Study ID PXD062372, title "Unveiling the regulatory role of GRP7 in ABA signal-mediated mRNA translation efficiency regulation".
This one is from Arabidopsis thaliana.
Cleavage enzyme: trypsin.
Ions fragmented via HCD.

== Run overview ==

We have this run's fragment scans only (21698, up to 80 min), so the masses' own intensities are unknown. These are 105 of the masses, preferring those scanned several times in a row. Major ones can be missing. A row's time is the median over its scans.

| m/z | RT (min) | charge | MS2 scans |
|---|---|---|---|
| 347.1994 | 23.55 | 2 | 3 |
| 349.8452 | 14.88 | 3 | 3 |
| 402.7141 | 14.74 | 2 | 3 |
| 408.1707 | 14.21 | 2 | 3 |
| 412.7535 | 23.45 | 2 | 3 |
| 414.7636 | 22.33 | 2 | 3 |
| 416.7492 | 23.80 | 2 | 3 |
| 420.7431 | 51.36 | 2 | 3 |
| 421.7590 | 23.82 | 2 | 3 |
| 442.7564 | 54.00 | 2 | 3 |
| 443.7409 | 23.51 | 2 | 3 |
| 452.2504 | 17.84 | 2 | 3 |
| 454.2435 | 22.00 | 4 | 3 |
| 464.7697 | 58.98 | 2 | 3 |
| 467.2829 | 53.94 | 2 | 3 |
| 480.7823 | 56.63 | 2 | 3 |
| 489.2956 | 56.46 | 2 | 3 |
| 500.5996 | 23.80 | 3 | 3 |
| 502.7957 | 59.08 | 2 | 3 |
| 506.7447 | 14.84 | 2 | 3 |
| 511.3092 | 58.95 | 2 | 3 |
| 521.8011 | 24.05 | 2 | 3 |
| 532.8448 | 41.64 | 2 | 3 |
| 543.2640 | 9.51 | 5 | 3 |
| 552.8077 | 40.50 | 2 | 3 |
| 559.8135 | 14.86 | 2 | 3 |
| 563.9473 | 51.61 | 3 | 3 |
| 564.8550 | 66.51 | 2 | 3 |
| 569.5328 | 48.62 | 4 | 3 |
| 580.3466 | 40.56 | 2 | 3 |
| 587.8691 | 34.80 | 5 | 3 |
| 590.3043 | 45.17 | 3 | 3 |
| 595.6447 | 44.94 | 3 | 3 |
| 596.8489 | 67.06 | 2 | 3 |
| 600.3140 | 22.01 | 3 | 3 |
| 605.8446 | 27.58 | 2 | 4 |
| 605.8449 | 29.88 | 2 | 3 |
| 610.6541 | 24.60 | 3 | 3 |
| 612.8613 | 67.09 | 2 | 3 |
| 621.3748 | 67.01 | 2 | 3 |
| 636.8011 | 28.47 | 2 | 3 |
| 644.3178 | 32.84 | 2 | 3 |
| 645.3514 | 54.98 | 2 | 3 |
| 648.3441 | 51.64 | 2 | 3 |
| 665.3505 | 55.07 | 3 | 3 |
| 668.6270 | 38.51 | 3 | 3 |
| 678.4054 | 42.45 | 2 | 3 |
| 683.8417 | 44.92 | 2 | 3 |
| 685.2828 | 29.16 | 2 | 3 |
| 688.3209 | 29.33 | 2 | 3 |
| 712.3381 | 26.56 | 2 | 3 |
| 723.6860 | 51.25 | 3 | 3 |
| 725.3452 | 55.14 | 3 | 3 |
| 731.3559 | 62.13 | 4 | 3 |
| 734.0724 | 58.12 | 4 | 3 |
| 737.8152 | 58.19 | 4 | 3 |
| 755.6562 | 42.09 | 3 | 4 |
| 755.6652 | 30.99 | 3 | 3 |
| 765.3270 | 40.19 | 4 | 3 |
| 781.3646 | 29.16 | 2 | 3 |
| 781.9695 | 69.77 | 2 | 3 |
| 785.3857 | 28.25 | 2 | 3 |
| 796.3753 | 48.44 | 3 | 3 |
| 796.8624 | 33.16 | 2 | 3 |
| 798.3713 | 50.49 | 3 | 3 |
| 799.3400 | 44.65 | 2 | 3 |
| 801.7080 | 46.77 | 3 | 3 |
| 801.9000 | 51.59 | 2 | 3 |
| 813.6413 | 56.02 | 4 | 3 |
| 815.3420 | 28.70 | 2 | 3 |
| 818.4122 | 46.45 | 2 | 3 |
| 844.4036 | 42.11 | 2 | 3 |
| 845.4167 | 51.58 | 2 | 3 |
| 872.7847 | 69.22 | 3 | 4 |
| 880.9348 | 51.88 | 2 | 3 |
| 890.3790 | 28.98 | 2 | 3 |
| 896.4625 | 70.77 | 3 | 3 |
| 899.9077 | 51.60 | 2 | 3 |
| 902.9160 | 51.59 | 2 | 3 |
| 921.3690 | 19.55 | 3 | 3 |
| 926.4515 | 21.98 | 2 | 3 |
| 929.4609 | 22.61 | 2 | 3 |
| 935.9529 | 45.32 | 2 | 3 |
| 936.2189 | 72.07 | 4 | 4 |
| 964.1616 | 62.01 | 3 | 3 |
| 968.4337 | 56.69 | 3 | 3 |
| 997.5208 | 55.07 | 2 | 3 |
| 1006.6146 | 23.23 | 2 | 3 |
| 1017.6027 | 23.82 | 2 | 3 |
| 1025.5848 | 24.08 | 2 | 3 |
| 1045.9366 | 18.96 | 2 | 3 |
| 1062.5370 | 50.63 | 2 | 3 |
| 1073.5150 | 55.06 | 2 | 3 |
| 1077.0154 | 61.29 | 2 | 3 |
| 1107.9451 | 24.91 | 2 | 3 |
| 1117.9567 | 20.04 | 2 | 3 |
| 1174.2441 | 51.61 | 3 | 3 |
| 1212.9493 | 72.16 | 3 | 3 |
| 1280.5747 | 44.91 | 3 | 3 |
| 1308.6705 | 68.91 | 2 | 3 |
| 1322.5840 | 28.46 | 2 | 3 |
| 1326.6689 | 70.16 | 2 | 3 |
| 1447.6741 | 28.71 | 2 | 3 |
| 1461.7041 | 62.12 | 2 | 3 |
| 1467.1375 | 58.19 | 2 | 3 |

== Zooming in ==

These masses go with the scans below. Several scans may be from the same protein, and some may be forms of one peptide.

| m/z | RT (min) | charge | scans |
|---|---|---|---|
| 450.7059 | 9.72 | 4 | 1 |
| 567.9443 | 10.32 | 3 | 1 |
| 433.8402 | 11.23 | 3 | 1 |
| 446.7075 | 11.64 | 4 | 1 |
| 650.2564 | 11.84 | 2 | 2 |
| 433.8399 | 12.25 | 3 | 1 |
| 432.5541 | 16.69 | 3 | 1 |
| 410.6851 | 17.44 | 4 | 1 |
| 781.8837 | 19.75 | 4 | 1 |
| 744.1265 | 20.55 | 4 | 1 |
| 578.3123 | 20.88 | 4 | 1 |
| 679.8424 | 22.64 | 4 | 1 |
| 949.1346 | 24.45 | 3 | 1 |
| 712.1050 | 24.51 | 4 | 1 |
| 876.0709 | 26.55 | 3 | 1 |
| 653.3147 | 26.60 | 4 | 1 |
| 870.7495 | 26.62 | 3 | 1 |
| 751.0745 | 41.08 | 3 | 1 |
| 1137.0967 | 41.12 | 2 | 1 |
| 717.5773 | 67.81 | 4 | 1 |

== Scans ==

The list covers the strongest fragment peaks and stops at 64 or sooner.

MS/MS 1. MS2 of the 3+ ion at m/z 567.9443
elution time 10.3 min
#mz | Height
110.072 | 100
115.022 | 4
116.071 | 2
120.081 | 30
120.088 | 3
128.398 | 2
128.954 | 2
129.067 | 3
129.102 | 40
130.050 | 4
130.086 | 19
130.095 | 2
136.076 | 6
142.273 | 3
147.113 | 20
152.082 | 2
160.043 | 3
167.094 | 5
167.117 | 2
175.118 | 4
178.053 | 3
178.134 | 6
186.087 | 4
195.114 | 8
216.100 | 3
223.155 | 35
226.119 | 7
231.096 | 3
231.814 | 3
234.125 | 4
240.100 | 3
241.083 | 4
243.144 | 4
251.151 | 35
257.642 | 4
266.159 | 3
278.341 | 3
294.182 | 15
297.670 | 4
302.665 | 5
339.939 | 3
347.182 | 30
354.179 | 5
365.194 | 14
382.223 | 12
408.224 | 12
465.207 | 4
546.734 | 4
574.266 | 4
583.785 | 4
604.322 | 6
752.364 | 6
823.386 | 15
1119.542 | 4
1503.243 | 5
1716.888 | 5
Interpreted peaks: 147.113 = y1, 294.182 = y2, 408.224 = y3, 752.364 = y6, 251.151 = b2, 365.194 = b3, 129.102 = y1-H2O, 130.086 = y1-NH3, 347.182 = b3-H2O, 604.322 = b5-H2O, 302.665 = b5-H2O++, 223.155 = a2, 186.087 = int. AN, 216.100 = int. NT, 231.096 = int. TE, 243.144 = int. NK, 110.072 = H immonium, 120.081 = F immonium
Possible sequences:
#1 HLNKEQEANTENFK [0.99]
From: Eukaryotic peptide chain release factor subunit 1-1 (ERF1-1, Q39097)

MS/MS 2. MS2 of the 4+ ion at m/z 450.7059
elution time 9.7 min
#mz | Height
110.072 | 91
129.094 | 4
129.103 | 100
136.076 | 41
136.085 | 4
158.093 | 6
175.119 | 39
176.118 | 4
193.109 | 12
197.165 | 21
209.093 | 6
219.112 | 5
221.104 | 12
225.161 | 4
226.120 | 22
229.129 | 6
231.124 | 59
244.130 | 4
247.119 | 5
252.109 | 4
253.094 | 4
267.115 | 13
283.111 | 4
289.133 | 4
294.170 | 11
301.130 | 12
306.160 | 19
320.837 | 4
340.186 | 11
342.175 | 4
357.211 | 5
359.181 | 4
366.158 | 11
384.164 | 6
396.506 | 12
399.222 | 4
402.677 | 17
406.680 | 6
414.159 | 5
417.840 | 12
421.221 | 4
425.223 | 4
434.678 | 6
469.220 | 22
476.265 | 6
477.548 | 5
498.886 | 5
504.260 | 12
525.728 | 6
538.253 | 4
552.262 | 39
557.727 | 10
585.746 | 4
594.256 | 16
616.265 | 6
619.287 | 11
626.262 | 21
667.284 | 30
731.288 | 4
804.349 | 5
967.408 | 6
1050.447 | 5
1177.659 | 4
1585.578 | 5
Interpreted peaks: 175.119 = y1, 306.160 = y2, 469.220 = y3, 616.265 = y4, 731.288 = y5, 434.678 = y6++, 357.211 = b3, 498.886 = b11+++, 158.093 = y1-NH3, 289.133 = y2-NH3, 552.262 = y4-CH4SO, 667.284 = y5-CH4SO, 402.677 = y6-CH4SO++, 967.408 = y7-CH4SO, 225.161 = b2-NH3, 340.186 = b3-NH3, 804.349 = b12-H2O++, 110.072 = H immonium, 136.076 = Y immonium
Possible sequences:
#1 KIDKHM(ox)YHDM(ox)YMR [0.99]
From: Large ribosomal subunit protein eL19x (RPL19A, Q9SRX2)

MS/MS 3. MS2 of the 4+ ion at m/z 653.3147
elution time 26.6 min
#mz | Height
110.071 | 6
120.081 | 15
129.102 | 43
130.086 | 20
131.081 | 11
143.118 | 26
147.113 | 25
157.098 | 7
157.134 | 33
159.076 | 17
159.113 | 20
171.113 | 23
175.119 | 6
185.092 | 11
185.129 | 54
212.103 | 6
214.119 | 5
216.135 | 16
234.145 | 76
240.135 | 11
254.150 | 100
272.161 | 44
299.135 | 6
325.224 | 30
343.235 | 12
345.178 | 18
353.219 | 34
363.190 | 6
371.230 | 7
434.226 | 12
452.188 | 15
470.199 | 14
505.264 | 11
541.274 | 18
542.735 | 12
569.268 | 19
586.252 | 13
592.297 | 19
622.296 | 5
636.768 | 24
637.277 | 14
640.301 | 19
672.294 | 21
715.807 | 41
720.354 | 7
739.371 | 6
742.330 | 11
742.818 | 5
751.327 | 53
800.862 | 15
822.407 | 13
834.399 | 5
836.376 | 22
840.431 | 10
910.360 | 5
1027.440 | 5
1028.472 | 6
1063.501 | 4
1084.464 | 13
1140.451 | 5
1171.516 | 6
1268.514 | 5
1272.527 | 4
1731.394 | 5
Interpreted peaks: no assignments
Possible sequences: none found

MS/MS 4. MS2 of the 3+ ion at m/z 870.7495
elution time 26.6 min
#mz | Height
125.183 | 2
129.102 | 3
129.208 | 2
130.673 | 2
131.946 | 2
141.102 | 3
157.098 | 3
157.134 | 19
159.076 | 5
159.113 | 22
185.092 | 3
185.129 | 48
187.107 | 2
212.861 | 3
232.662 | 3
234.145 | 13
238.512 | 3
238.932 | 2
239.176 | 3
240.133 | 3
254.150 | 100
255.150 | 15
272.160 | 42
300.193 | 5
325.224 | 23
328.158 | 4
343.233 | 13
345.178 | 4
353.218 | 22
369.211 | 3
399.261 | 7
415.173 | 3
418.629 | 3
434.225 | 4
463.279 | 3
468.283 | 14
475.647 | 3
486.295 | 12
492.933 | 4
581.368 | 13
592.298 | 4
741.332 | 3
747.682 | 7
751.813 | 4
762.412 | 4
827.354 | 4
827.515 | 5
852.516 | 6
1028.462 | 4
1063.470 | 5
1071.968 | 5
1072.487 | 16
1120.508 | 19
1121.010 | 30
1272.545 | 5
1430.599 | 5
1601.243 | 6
Interpreted peaks: no assignments
Possible sequences: no peptide assigned

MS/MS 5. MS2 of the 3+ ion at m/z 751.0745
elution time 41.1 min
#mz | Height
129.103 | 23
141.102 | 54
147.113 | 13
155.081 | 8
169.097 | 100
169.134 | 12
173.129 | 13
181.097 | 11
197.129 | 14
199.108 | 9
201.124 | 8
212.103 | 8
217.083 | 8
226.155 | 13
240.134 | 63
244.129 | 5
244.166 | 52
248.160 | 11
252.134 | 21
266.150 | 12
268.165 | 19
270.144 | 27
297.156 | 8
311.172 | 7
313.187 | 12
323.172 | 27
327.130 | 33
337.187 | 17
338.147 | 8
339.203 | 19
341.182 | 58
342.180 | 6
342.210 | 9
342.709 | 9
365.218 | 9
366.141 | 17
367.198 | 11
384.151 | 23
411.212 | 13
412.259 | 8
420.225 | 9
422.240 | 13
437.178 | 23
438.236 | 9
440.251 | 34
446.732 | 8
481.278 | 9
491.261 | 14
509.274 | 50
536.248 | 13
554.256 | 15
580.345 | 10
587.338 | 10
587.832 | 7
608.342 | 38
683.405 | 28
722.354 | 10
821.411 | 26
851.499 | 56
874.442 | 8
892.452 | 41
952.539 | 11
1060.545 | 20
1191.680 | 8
Interpreted peaks: 147.113 = y1, 244.166 = y2, 683.405 = y7, 342.210 = y7++, 851.499 = y9, 952.539 = y10, 1191.680 = y13, 155.081 = b2, 212.103 = b3, 384.151 = b5, 554.256 = b7, 821.411 = b10, 892.452 = b11, 1060.545 = b13, 129.103 = y1-H2O, 226.155 = y2-H2O, 587.338 = y13-H2O++, 587.832 = y13-NH3++, 366.141 = b5-H2O, 536.248 = b7-H2O, 874.442 = b11-H2O, 240.134 = int. AAP, 244.129 = int. AAT, 252.134 = int. ATP-H2O, 266.150 = int. PAP, 268.165 = int. VAP, 270.144 = int. ATP, 311.172 = int. AAPA, 327.130 = int. PGGD, 337.187 = int. APAP, 339.203 = int. APVA, 341.182 = int. PAAT, 367.198 = int. TPAP, 438.236 = int. PAATP, 440.251 = int. PTAAV, 509.274 = int. PAPAAT
Possible sequences:
#1 GPGGDVAPVAAPAPAATPAPTAAVPK [0.90]
From: Large ribosomal subunit protein eL19x (RPL19A, Q9SRX2)

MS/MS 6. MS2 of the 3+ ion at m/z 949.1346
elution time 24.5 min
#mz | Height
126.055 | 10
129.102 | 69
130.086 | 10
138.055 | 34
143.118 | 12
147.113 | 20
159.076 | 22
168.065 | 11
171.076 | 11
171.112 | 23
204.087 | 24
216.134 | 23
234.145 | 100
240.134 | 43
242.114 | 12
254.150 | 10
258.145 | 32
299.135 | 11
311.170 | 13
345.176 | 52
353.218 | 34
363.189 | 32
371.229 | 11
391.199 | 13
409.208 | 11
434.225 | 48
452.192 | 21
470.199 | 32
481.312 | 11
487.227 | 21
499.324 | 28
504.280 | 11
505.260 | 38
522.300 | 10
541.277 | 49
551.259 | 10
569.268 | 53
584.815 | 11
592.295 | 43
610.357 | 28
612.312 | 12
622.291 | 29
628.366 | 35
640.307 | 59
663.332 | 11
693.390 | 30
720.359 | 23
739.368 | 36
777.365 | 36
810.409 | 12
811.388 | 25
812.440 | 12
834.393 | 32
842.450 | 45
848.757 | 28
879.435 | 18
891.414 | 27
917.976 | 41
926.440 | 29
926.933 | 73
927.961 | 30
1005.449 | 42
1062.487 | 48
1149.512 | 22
Interpreted peaks: 147.113 = y1, 234.145 = y2, 363.189 = y3, 434.225 = y4, 505.260 = y5, 592.295 = y6, 663.332 = y7, 720.359 = y8, 777.365 = y9, 834.393 = y10, 891.414 = y11, 1005.449 = y13, 1062.487 = y14, 1149.512 = y15, 258.145 = b2, 371.229 = b3, 628.366 = b6, 812.440 = b8, 129.102 = y1-H2O, 130.086 = y1-NH3, 216.134 = y2-H2O, 345.176 = y3-H2O, 240.134 = b2-H2O, 353.218 = b3-H2O, 610.357 = b6-H2O, 143.118 = int. VA-CO, 159.076 = int. AS, 171.112 = int. VA, 242.114 = int. PSG, 299.135 = int. PSGG
Possible sequences:
#1 EKLASVPSGGGGGVAVASATSGGGGGGGASAAESK [0.99]
From: Large ribosomal subunit protein P2y (RPP2B, Q9SLF7)

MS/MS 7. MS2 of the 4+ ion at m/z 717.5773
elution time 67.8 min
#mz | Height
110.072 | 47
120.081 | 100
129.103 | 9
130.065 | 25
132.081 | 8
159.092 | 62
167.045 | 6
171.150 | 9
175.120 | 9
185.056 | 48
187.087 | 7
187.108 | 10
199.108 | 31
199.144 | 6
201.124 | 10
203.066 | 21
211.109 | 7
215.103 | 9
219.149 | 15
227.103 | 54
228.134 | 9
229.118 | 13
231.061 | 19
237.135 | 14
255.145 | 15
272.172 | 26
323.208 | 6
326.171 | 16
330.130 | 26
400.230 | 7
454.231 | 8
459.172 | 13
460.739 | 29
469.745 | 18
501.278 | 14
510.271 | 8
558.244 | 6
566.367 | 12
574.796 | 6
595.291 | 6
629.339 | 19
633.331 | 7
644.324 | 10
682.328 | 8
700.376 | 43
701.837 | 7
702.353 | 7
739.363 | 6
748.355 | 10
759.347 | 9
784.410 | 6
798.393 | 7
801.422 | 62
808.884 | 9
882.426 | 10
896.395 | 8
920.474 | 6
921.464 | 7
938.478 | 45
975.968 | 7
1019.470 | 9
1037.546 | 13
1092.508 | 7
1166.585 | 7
Interpreted peaks: 175.120 = y1, 272.172 = y2, 400.230 = y3, 501.278 = y4, 629.339 = y5, 700.376 = y6, 801.422 = y7, 938.478 = y8, 469.745 = y8++, 1037.546 = y9, 1166.585 = y10, 633.331 = y11++, 701.837 = y12++, 759.347 = y13++, 808.884 = y14++, 882.426 = y15++, 1092.508 = y18++, 231.061 = b2, 255.145 = y2-NH3, 920.474 = y8-H2O, 921.464 = y8-NH3, 460.739 = y8-H2O++, 510.271 = y9-H2O++, 574.796 = y10-H2O++, 203.066 = a2, 187.108 = int. VD-CO, 199.108 = int. PE-CO, 201.124 = int. EV-CO, 211.109 = int. EV-H2O, 215.103 = int. VD, 227.103 = int. PE, 228.134 = int. VQ, 229.118 = int. EV, 237.135 = int. VH, 326.171 = int. PEV, 454.231 = int. PEVQ, 110.072 = H immonium, 120.081 = F immonium, 159.092 = W immonium
Possible sequences:
#1 DDPEVQFSWFVDDVEVHTAQTQPR plus a sodium ion in place of a proton (+21.982 Da), site not determined [0.90]

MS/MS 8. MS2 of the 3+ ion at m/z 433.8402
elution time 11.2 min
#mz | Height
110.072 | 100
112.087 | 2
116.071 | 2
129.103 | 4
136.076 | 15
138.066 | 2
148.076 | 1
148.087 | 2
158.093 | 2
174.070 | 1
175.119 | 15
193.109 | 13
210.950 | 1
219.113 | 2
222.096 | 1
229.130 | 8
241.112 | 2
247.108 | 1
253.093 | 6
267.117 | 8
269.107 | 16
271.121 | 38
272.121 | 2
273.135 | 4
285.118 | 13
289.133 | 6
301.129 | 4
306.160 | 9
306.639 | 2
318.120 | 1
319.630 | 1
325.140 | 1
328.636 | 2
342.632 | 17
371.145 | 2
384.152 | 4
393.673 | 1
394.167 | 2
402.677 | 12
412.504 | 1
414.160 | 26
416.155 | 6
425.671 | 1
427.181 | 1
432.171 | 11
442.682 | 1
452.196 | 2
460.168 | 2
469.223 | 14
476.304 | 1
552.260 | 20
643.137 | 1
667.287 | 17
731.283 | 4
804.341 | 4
Compared with scan 2, this peptide measures about 500.30 Da lighter. Recurring here: scan 2's y1, y2, y3 and y5.
Interpreted peaks: 175.119 = y1, 306.160 = y2, 469.223 = y3, 731.283 = y5, 269.107 = b2, 432.171 = b3, 285.118 = b4++, 342.632 = b5++, 158.093 = y1-NH3, 289.133 = y2-NH3, 452.196 = y3-NH3, 552.260 = y4-CH4SO, 667.287 = y5-CH4SO, 425.671 = y6-H2O++, 414.160 = b3-H2O, 241.112 = a2, 253.093 = int. HD, 273.135 = int. YH-CO, 301.129 = int. YH, 416.155 = int. YHD, 110.072 = H immonium, 112.087 = R-NH3 immonium, 136.076 = Y immonium
Possible sequences:
#1 HMYHDM(ox)YMR [0.99]
From: Large ribosomal subunit protein eL19x (RPL19A, Q9SRX2)

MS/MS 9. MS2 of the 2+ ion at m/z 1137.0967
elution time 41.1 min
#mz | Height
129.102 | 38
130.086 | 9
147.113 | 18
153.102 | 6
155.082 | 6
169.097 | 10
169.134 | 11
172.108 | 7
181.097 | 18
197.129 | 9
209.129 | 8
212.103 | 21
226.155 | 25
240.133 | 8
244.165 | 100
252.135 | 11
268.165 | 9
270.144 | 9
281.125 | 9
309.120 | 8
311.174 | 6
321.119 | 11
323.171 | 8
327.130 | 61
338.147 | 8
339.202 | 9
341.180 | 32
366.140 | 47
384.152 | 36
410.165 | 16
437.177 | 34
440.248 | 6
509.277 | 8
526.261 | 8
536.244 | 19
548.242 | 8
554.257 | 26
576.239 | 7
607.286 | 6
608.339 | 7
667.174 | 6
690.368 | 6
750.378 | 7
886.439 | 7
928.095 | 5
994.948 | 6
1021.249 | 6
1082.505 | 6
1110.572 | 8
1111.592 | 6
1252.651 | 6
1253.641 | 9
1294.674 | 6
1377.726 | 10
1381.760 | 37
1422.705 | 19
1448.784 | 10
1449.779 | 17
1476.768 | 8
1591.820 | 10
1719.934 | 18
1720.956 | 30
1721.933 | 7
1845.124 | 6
Interpreted peaks: no assignments
Possible sequences: no confident match

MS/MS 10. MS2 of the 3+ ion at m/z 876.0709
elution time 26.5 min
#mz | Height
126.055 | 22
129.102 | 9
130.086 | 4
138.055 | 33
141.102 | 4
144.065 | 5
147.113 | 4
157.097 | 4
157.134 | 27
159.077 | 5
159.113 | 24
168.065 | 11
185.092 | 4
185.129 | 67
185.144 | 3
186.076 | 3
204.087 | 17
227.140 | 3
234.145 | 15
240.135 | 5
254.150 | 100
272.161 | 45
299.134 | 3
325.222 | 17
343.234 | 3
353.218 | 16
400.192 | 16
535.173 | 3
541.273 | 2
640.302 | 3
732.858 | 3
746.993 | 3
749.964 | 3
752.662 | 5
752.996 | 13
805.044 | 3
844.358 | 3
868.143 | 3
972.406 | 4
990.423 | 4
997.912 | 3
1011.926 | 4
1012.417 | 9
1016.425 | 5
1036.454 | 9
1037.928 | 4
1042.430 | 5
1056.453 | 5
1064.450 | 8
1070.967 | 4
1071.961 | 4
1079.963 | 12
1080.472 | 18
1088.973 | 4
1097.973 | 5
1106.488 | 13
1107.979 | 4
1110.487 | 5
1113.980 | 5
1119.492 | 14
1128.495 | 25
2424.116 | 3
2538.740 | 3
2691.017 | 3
Interpreted peaks: 147.113 = y1, 234.145 = y2, 844.358 = y21++, 1036.454 = y27++, 1079.963 = y28++, 1128.495 = y29++, 185.129 = b2, 272.161 = b3, 129.102 = y1-H2O, 130.086 = y1-NH3, 1070.967 = y28-H2O++, 1119.492 = y29-H2O++, 254.150 = b3-H2O, 353.218 = b4-H2O, 157.134 = a2, 157.097 = int. GV, 159.077 = int. AS, 185.092 = int. PS, 299.134 = int. PSGG, 1080.472 = y28++ isotope
Possible sequences:
#1 LASVPSGGGGGVAVASATSGGGGGGGASAAESK plus a calcium ion in place of two protons (+37.947 Da), site not determined [0.40]
#2 another sequence or form [0.60]
From: Large ribosomal subunit protein P2y (RPP2B, Q9SLF7), if the peptide is right

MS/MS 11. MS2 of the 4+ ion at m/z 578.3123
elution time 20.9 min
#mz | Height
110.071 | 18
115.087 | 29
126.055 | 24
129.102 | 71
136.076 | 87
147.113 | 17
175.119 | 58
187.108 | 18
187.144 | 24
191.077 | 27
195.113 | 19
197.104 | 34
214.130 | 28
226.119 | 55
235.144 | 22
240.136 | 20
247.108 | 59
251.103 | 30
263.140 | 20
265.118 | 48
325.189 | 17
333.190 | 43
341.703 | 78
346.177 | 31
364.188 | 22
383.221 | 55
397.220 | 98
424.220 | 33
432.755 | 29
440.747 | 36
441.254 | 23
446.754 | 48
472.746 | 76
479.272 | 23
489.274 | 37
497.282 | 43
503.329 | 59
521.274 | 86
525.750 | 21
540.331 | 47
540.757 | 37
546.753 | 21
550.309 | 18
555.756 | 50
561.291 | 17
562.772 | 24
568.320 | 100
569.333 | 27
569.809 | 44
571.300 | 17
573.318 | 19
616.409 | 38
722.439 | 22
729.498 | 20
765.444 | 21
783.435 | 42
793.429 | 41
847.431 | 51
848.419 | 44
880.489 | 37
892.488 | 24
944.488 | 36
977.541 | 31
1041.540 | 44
Interpreted peaks: 147.113 = y1, 847.431 = y7, 424.220 = y7++, 944.488 = y8, 472.746 = y8++, 1041.540 = y9, 521.274 = y9++, 214.130 = b2, 497.282 = b4, 568.320 = b5, 333.190 = b6++, 793.429 = b7, 397.220 = b7++, 446.754 = b8++, 129.102 = y1-H2O, 783.435 = y7-CH4SO, 880.489 = y8-CH4SO, 440.747 = y8-CH4SO++, 977.541 = y9-CH4SO, 489.274 = y9-CH4SO++, 197.104 = b2-NH3, 479.272 = b4-H2O, 550.309 = b5-H2O, 569.809 = b10-H2O++, 195.113 = int. PP, 226.119 = int. PQ, 235.144 = int. VY-CO, 247.108 = int. YT-H2O, 263.140 = int. VY, 265.118 = int. YT, 325.189 = int. PQV, 346.177 = int. VYT-H2O, 364.188 = int. VYT, 136.076 = Y immonium
Possible sequences:
#1 GRPK(cm)APQVYTIPPPKEQM(ox)AK [0.75]
#2 another sequence or form [0.25]

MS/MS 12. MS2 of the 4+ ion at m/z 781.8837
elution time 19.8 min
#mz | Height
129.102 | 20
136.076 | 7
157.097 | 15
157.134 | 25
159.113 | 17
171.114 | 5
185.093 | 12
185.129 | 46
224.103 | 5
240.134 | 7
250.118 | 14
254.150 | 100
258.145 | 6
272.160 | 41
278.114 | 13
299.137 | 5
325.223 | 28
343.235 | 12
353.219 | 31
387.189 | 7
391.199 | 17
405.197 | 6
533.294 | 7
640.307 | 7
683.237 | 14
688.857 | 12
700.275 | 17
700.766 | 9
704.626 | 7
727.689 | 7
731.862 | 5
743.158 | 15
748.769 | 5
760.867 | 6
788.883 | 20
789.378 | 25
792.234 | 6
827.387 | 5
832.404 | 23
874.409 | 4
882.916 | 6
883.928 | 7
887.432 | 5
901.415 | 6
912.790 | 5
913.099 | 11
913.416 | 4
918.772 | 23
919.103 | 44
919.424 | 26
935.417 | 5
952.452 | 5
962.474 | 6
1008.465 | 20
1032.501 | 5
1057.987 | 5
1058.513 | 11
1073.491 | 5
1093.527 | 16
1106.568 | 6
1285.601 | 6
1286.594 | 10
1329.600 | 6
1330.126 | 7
Interpreted peaks: no assignments
Possible sequences: unassigned

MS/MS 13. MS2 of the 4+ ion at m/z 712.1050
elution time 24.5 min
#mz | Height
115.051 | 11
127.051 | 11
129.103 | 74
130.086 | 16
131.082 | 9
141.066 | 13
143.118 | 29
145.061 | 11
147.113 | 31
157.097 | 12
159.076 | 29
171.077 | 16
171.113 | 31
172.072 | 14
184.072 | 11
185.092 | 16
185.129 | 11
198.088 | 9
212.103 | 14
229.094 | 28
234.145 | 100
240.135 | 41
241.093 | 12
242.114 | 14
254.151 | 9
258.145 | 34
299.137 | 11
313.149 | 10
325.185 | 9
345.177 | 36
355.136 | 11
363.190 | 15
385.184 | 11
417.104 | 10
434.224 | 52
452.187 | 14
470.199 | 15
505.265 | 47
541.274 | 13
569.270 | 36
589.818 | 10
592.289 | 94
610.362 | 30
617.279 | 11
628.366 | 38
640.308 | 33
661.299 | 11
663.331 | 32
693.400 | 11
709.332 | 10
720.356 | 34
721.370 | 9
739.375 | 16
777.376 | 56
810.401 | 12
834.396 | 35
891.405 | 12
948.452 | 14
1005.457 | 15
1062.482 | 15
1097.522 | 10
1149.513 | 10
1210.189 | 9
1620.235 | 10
The same neutral mass as scan 6, in a different charge state and at about the same time. Recurring here: that scan's y7, y8, y9, y10, y11, y13, y14 and y15.
Interpreted peaks: 147.113 = y1, 234.145 = y2, 363.190 = y3, 434.224 = y4, 505.265 = y5, 592.289 = y6, 663.331 = y7, 720.356 = y8, 777.376 = y9, 834.396 = y10, 891.405 = y11, 948.452 = y12, 1005.457 = y13, 1062.482 = y14, 1149.513 = y15, 661.299 = y17++, 258.145 = b2, 628.366 = b6, 129.103 = y1-H2O, 130.086 = y1-NH3, 345.177 = y3-H2O, 617.279 = y16-NH3++, 240.135 = b2-H2O, 610.362 = b6-H2O, 589.818 = b14-H2O++, 115.051 = int. GG, 127.051 = int. SG-H2O, 131.082 = int. AS-CO, 141.066 = int. AS-H2O, 143.118 = int. VA-CO, 145.061 = int. SG, 157.097 = int. GV, 159.076 = int. AS, 171.113 = int. VA, 172.072 = int. GGG, 185.092 = int. PS, 185.129 = int. LA, 229.094 = int. GGGG, 242.114 = int. PSG, 299.137 = int. PSGG
Possible sequences:
#1 EKLASVPSGGGGGVAVASATSGGGGGGGASAAESK [0.99]
From: Large ribosomal subunit protein P2y (RPP2B, Q9SLF7)

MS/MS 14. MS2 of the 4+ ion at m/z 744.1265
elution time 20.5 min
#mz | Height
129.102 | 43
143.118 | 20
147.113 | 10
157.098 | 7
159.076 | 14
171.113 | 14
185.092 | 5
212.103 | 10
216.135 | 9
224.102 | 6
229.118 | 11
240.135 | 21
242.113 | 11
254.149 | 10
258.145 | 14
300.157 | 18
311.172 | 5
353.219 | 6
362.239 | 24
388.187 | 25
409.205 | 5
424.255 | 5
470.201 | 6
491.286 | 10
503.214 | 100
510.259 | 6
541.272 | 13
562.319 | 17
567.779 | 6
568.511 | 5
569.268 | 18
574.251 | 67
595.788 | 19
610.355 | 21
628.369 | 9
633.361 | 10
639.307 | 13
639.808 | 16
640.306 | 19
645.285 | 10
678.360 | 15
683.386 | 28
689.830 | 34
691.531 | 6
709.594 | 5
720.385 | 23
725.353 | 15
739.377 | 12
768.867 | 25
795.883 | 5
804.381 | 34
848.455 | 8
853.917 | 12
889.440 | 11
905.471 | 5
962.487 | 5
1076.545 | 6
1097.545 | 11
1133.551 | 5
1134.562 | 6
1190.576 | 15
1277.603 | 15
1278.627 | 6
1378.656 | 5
Compared with scan 13, the neutral mass is about 128.09 Da heavier. Recurring here: scan 13's b2, b6 and y1. Moved by the same mass: that scan's y2 to 362.239 (y3 here), y3 to 491.286 (y4 here), y4 to 562.319 (y5 here), y5 to 633.361 (y6 here), y6 to 720.385 (y7 here).
Interpreted peaks: 147.113 = y1, 362.239 = y3, 491.286 = y4, 562.319 = y5, 633.361 = y6, 720.385 = y7, 848.455 = y9, 905.471 = y10, 962.487 = y11, 510.259 = y12++, 1076.545 = y13, 1133.551 = y14, 1190.576 = y15, 595.788 = y15++, 1277.603 = y16, 639.307 = y16++, 1378.656 = y17, 689.830 = y17++, 725.353 = y18++, 768.867 = y19++, 804.381 = y20++, 853.917 = y21++, 889.440 = y22++, 258.145 = b2, 628.369 = b6, 1097.545 = b13, 129.102 = y1-H2O, 795.883 = y20-NH3++, 240.135 = b2-H2O, 353.219 = b3-H2O, 424.255 = b4-H2O, 610.355 = b6-H2O, 143.118 = int. VA-CO, 157.098 = int. GV, 159.076 = int. AS, 171.113 = int. VA, 185.092 = int. PS, 216.135 = int. SK, 224.102 = int. PSG-H2O, 242.113 = int. PSG, 639.808 = y16++ isotope, 640.306 = y16++ 2nd isotope, 1134.562 = y14 isotope
Possible sequences:
#1 EKLASVPSGGGGGVAVASATSGGGGGGGASAAESKK [0.99]
From: Large ribosomal subunit protein P2y (RPP2B, Q9SLF7)

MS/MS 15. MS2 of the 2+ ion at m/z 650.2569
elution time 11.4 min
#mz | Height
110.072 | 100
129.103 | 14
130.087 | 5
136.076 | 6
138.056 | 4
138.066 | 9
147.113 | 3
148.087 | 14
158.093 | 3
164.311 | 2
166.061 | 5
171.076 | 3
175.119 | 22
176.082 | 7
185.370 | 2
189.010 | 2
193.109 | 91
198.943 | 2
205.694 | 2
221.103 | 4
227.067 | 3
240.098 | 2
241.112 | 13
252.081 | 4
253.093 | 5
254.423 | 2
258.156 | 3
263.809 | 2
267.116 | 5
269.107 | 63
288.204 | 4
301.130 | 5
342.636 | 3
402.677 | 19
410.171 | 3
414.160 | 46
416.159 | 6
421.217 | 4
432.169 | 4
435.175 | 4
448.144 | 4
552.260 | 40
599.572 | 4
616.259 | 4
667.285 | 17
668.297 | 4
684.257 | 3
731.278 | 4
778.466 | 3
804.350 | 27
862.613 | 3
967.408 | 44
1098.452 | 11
Same neutral mass as scan 8, in a different charge state and at about the same time. Shared peaks include scan 8's b2, b3, b5++ and y1.
Interpreted peaks: 175.119 = y1, 616.259 = y4, 269.107 = b2, 432.169 = b3, 684.257 = b5, 342.636 = b5++, 158.093 = y1-NH3, 552.260 = y4-CH4SO, 667.285 = y5-CH4SO, 804.350 = y6-CH4SO, 967.408 = y7-CH4SO, 1098.452 = y8-CH4SO, 414.160 = b3-H2O, 241.112 = a2, 253.093 = int. HD, 301.130 = int. YH, 416.159 = int. YHD, 110.072 = H immonium, 136.076 = Y immonium
Possible sequences:
#1 HMYHDM(ox)YMR [0.65]
#2 HMYHDMYM(ox)R [0.35]
Positional isomers that this scan does not fully resolve.
From: Large ribosomal subunit protein eL19x (RPL19A, Q9SRX2)

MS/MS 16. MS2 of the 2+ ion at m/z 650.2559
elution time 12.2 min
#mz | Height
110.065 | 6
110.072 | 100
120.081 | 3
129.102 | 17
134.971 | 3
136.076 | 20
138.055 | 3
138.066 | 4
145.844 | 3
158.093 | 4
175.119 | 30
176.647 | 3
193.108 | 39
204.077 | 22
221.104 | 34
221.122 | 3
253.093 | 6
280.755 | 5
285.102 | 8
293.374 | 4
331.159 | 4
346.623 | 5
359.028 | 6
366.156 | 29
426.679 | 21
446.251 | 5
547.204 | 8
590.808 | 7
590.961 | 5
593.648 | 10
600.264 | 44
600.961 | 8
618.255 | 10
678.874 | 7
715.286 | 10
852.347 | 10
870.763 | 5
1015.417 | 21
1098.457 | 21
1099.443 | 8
Interpreted peaks: 175.119 = y1, 600.264 = y4, 715.286 = y5, 852.347 = y6, 426.679 = y6++, 1015.417 = y7, 285.102 = b2, 158.093 = y1-NH3, 1098.457 = y8-CH4SO, 221.104 = b2-CH4SO, 618.255 = precursor-CH4SO++, 253.093 = int. HD, 110.072 = H immonium, 136.076 = Y immonium
Possible sequences:
#1 HM(ox)YHDMYMR [0.99]
From: Large ribosomal subunit protein eL19x (RPL19A, Q9SRX2)

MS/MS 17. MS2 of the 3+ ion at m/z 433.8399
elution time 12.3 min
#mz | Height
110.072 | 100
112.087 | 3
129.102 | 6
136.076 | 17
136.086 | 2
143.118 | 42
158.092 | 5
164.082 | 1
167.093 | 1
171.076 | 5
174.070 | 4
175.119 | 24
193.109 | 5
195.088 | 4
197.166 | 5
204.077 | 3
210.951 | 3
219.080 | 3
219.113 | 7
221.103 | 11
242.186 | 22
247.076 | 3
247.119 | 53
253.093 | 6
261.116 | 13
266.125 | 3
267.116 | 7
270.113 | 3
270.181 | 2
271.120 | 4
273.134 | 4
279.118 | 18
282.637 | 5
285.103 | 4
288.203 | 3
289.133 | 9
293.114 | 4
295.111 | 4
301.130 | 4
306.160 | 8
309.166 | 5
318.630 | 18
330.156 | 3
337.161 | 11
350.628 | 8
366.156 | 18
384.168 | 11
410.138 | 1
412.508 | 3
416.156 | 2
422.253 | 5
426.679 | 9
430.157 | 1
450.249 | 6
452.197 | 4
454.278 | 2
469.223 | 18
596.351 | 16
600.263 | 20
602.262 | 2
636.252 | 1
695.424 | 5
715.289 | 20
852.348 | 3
The same neutral mass as scan 16, in a different charge state and at about the same time. Shared peaks include that scan's b2, y1, y4, y5, y6 and y6++.
Interpreted peaks: 175.119 = y1, 306.160 = y2, 469.223 = y3, 600.263 = y4, 715.289 = y5, 852.348 = y6, 426.679 = y6++, 285.103 = b2, 293.114 = b4++, 350.628 = b5++, 158.092 = y1-NH3, 289.133 = y2-NH3, 452.197 = y3-NH3, 221.103 = b2-CH4SO, 384.168 = b3-CH4SO, 430.157 = b3-H2O, 636.252 = b5-CH4SO, 412.508 = precursor-CH4SO+++, 219.080 = int. DM-CO, 247.076 = int. DM, 253.093 = int. HD, 267.116 = int. MY-CO, 273.134 = int. YH-CO, 295.111 = int. MY, 301.130 = int. YH, 410.138 = int. DMY, 416.156 = int. YHD, 110.072 = H immonium, 112.087 = R-NH3 immonium, 136.076 = Y immonium
Possible sequences:
#1 HM(ox)YHDMYMR [0.99]
From: Large ribosomal subunit protein eL19x (RPL19A, Q9SRX2)

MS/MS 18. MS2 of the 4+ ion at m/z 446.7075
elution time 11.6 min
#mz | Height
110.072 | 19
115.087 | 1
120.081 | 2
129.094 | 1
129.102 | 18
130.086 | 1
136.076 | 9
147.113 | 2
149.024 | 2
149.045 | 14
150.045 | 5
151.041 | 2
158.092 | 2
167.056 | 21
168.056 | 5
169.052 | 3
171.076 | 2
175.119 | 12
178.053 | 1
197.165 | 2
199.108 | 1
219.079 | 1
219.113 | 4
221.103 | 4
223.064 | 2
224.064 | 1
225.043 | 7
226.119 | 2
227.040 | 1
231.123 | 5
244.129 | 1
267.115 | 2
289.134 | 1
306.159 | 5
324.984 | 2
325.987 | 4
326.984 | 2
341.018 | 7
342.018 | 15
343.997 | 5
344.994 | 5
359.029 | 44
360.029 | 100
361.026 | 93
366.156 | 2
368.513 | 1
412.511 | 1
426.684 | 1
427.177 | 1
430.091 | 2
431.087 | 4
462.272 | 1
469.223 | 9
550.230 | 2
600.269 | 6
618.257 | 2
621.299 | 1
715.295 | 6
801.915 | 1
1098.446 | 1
Against scan 2, this peptide measures about 15.99 Da lighter. Recurring here: that scan's y1, y2 and y3. Shifted by that mass, divided by the ion's charge: scan 2's y4 to 600.269, y5 to 715.295, y6++ to 426.684.
Interpreted peaks: 175.119 = y1, 306.159 = y2, 469.223 = y3, 600.269 = y4, 715.295 = y5, 426.684 = y6++, 158.092 = y1-NH3, 289.134 = y2-NH3, 1098.446 = y8-CH4SO, 110.072 = H immonium, 136.076 = Y immonium
Possible sequences:
#1 KIDKHM(ox)YHDMYMR [0.90]
From: Large ribosomal subunit protein eL19x (RPL19A, Q9SRX2)

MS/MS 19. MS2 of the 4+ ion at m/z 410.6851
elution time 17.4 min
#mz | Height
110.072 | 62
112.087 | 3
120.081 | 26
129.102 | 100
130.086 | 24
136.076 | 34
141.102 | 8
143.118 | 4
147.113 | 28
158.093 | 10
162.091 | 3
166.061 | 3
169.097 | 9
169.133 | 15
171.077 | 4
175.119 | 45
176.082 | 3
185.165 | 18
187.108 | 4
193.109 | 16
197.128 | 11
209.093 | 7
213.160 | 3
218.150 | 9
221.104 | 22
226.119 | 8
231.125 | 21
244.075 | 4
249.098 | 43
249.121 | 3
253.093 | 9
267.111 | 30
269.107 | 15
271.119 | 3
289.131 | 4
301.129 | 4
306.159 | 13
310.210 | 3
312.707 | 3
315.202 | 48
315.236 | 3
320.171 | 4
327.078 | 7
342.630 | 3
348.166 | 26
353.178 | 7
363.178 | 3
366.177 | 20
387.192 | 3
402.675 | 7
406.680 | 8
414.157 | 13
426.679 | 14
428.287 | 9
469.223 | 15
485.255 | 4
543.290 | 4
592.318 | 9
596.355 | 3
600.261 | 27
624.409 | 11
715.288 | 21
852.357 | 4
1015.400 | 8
Compared with scan 18, this peptide measures about 144.09 Da lighter. Shared peaks include scan 18's y1, y2, y3, y4, y5 and y6++.
Interpreted peaks: 175.119 = y1, 306.159 = y2, 469.223 = y3, 600.261 = y4, 715.288 = y5, 852.357 = y6, 426.679 = y6++, 1015.400 = y7, 158.093 = y1-NH3, 289.131 = y2-NH3, 110.072 = H immonium, 112.087 = R-NH3 immonium, 136.076 = Y immonium
Possible sequences:
#1 IDKHMYHDMYMR [0.99]
From: Large ribosomal subunit protein eL19x (RPL19A, Q9SRX2)

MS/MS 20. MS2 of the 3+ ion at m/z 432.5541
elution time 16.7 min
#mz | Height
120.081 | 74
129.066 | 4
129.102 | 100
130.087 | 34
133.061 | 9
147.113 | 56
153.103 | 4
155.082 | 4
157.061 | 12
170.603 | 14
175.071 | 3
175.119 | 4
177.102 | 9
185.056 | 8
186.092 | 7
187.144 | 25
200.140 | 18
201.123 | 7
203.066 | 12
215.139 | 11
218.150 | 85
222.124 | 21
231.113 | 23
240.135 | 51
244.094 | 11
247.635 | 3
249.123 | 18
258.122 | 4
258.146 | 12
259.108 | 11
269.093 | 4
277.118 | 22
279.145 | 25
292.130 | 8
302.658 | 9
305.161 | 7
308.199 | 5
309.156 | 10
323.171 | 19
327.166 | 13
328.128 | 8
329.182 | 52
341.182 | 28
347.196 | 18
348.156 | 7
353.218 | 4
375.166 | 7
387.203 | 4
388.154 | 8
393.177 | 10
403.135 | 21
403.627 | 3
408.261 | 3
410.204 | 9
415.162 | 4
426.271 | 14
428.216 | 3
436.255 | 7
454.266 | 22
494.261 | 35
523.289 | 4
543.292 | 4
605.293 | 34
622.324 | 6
Interpreted peaks: 147.113 = y1, 218.150 = y2, 347.196 = y3, 494.261 = y4, 247.635 = y4++, 622.324 = y5, 258.146 = b2, 129.102 = y1-H2O, 130.087 = y1-NH3, 200.140 = y2-H2O, 201.123 = y2-NH3, 329.182 = y3-H2O, 605.293 = y5-NH3, 302.658 = y5-H2O++, 240.135 = b2-H2O, 341.182 = b3-H2O, 454.266 = b4-H2O, 175.071 = int. SD-CO, 185.056 = int. SD-H2O, 187.144 = int. TL-CO, 203.066 = int. SD, 215.139 = int. TL, 244.094 = int. DQ, 249.123 = int. FE-CO, 259.108 = int. FE-H2O, 277.118 = int. FE, 348.156 = int. FEA, 120.081 = F immonium
Possible sequences:
#1 EKTLSDQFEAK [0.99]
From: Large ribosomal subunit protein eL19x (RPL19A, Q9SRX2) (or a close relative)

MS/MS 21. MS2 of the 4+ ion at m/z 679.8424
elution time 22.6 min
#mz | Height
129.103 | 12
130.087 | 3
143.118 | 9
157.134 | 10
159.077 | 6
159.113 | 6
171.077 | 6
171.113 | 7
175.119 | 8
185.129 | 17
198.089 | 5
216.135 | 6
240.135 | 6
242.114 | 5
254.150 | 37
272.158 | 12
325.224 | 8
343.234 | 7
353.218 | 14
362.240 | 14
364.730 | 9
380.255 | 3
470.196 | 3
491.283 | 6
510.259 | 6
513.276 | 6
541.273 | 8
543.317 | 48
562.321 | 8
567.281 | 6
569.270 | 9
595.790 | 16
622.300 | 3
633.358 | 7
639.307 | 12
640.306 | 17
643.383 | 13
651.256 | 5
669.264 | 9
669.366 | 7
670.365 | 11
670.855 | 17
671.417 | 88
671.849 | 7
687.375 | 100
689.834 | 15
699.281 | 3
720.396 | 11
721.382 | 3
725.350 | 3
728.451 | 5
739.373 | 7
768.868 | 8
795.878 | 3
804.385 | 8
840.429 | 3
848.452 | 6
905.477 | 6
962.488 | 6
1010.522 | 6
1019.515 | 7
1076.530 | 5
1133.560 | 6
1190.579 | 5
Against scan 14, this peptide measures about 257.14 Da lighter. The peaks in common include scan 14's y14, y15, y15++, y16++, y17++, y18++, y19++ and y20++.
Interpreted peaks: 362.240 = y3, 491.283 = y4, 562.321 = y5, 633.358 = y6, 720.396 = y7, 848.452 = y9, 905.477 = y10, 962.488 = y11, 1019.515 = y12, 510.259 = y12++, 1076.530 = y13, 1133.560 = y14, 567.281 = y14++, 1190.579 = y15, 595.790 = y15++, 639.307 = y16++, 689.834 = y17++, 725.350 = y18++, 768.868 = y19++, 804.385 = y20++, 185.129 = b2, 272.158 = b3, 669.366 = b8, 840.429 = b11, 1010.522 = b13, 129.103 = y1-H2O, 130.087 = y1-NH3, 795.878 = y20-NH3++, 254.150 = b3-H2O, 353.218 = b4-H2O, 157.134 = a2, 242.114 = int. PSG
Possible sequences:
#1 LASVPSGGGGGVAVASATSGGGGGGGASAAESKK [0.99]
From: Large ribosomal subunit protein P2y (RPP2B, Q9SLF7)

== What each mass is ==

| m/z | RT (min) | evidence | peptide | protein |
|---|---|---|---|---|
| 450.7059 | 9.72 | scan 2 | KIDKHM(ox)YHDM(ox)YMR | RPL19A |
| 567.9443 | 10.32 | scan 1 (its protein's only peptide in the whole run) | HLNKEQEANTENFK | ERF1-1 (rests on one peptide) |
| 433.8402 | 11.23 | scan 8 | HMYHDM(ox)YMR | RPL19A |
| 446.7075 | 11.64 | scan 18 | KIDKHM(ox)YHDMYMR | RPL19A |
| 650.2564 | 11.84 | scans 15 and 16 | HM(ox)YHDMYMR | RPL19A |
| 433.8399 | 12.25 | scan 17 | HM(ox)YHDMYMR | RPL19A |
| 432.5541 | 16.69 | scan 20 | EKTLSDQFEAK | RPL19A (or a close relative) |
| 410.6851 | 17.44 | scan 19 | IDKHMYHDMYMR | RPL19A |
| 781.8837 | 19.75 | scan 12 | no label | - |
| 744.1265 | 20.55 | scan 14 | EKLASVPSGGGGGVAVASATSGGGGGGGASAAESKK | RPP2B |
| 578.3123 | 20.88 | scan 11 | GRPK(cm)APQVYTIPPPKEQM(ox)AK (uncertain) | - |
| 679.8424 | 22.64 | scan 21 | LASVPSGGGGGVAVASATSGGGGGGGASAAESKK | RPP2B |
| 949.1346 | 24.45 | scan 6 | EKLASVPSGGGGGVAVASATSGGGGGGGASAAESK | RPP2B |
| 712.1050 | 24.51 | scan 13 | EKLASVPSGGGGGVAVASATSGGGGGGGASAAESK | RPP2B |
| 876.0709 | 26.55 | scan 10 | LASVPSGGGGGVAVASATSGGGGGGGASAAESK + a calcium ion in place of two protons (+37.947 Da) (site open) (only a guess) | RPP2B, if the peptide is right |
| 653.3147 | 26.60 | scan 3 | no label | - |
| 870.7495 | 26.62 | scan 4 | no label | - |
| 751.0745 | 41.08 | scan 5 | GPGGDVAPVAAPAPAATPAPTAAVPK | RPL19A |
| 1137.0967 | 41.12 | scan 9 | no label | - |
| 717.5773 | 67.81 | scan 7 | DDPEVQFSWFVDDVEVHTAQTQPR + a sodium ion in place of a proton (+21.982 Da) (site open) | - |

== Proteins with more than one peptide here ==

- Scans 2, 5, 8, 15, 16, 17, 18, 19 and 20: 5 peptides of Large ribosomal subunit protein eL19x (RPL19A, Q9SRX2). These scans cover residues 114-126, 152-162 and 184-209 of its 214 residues. 1 of the peptides could also come from a close relative.
- Scans 6, 13, 14 and 21: 3 peptides of Large ribosomal subunit protein P2y (RPP2B, Q9SLF7). These scans cover residues 60-95 of its 115 residues. Scan 10 may belong here too.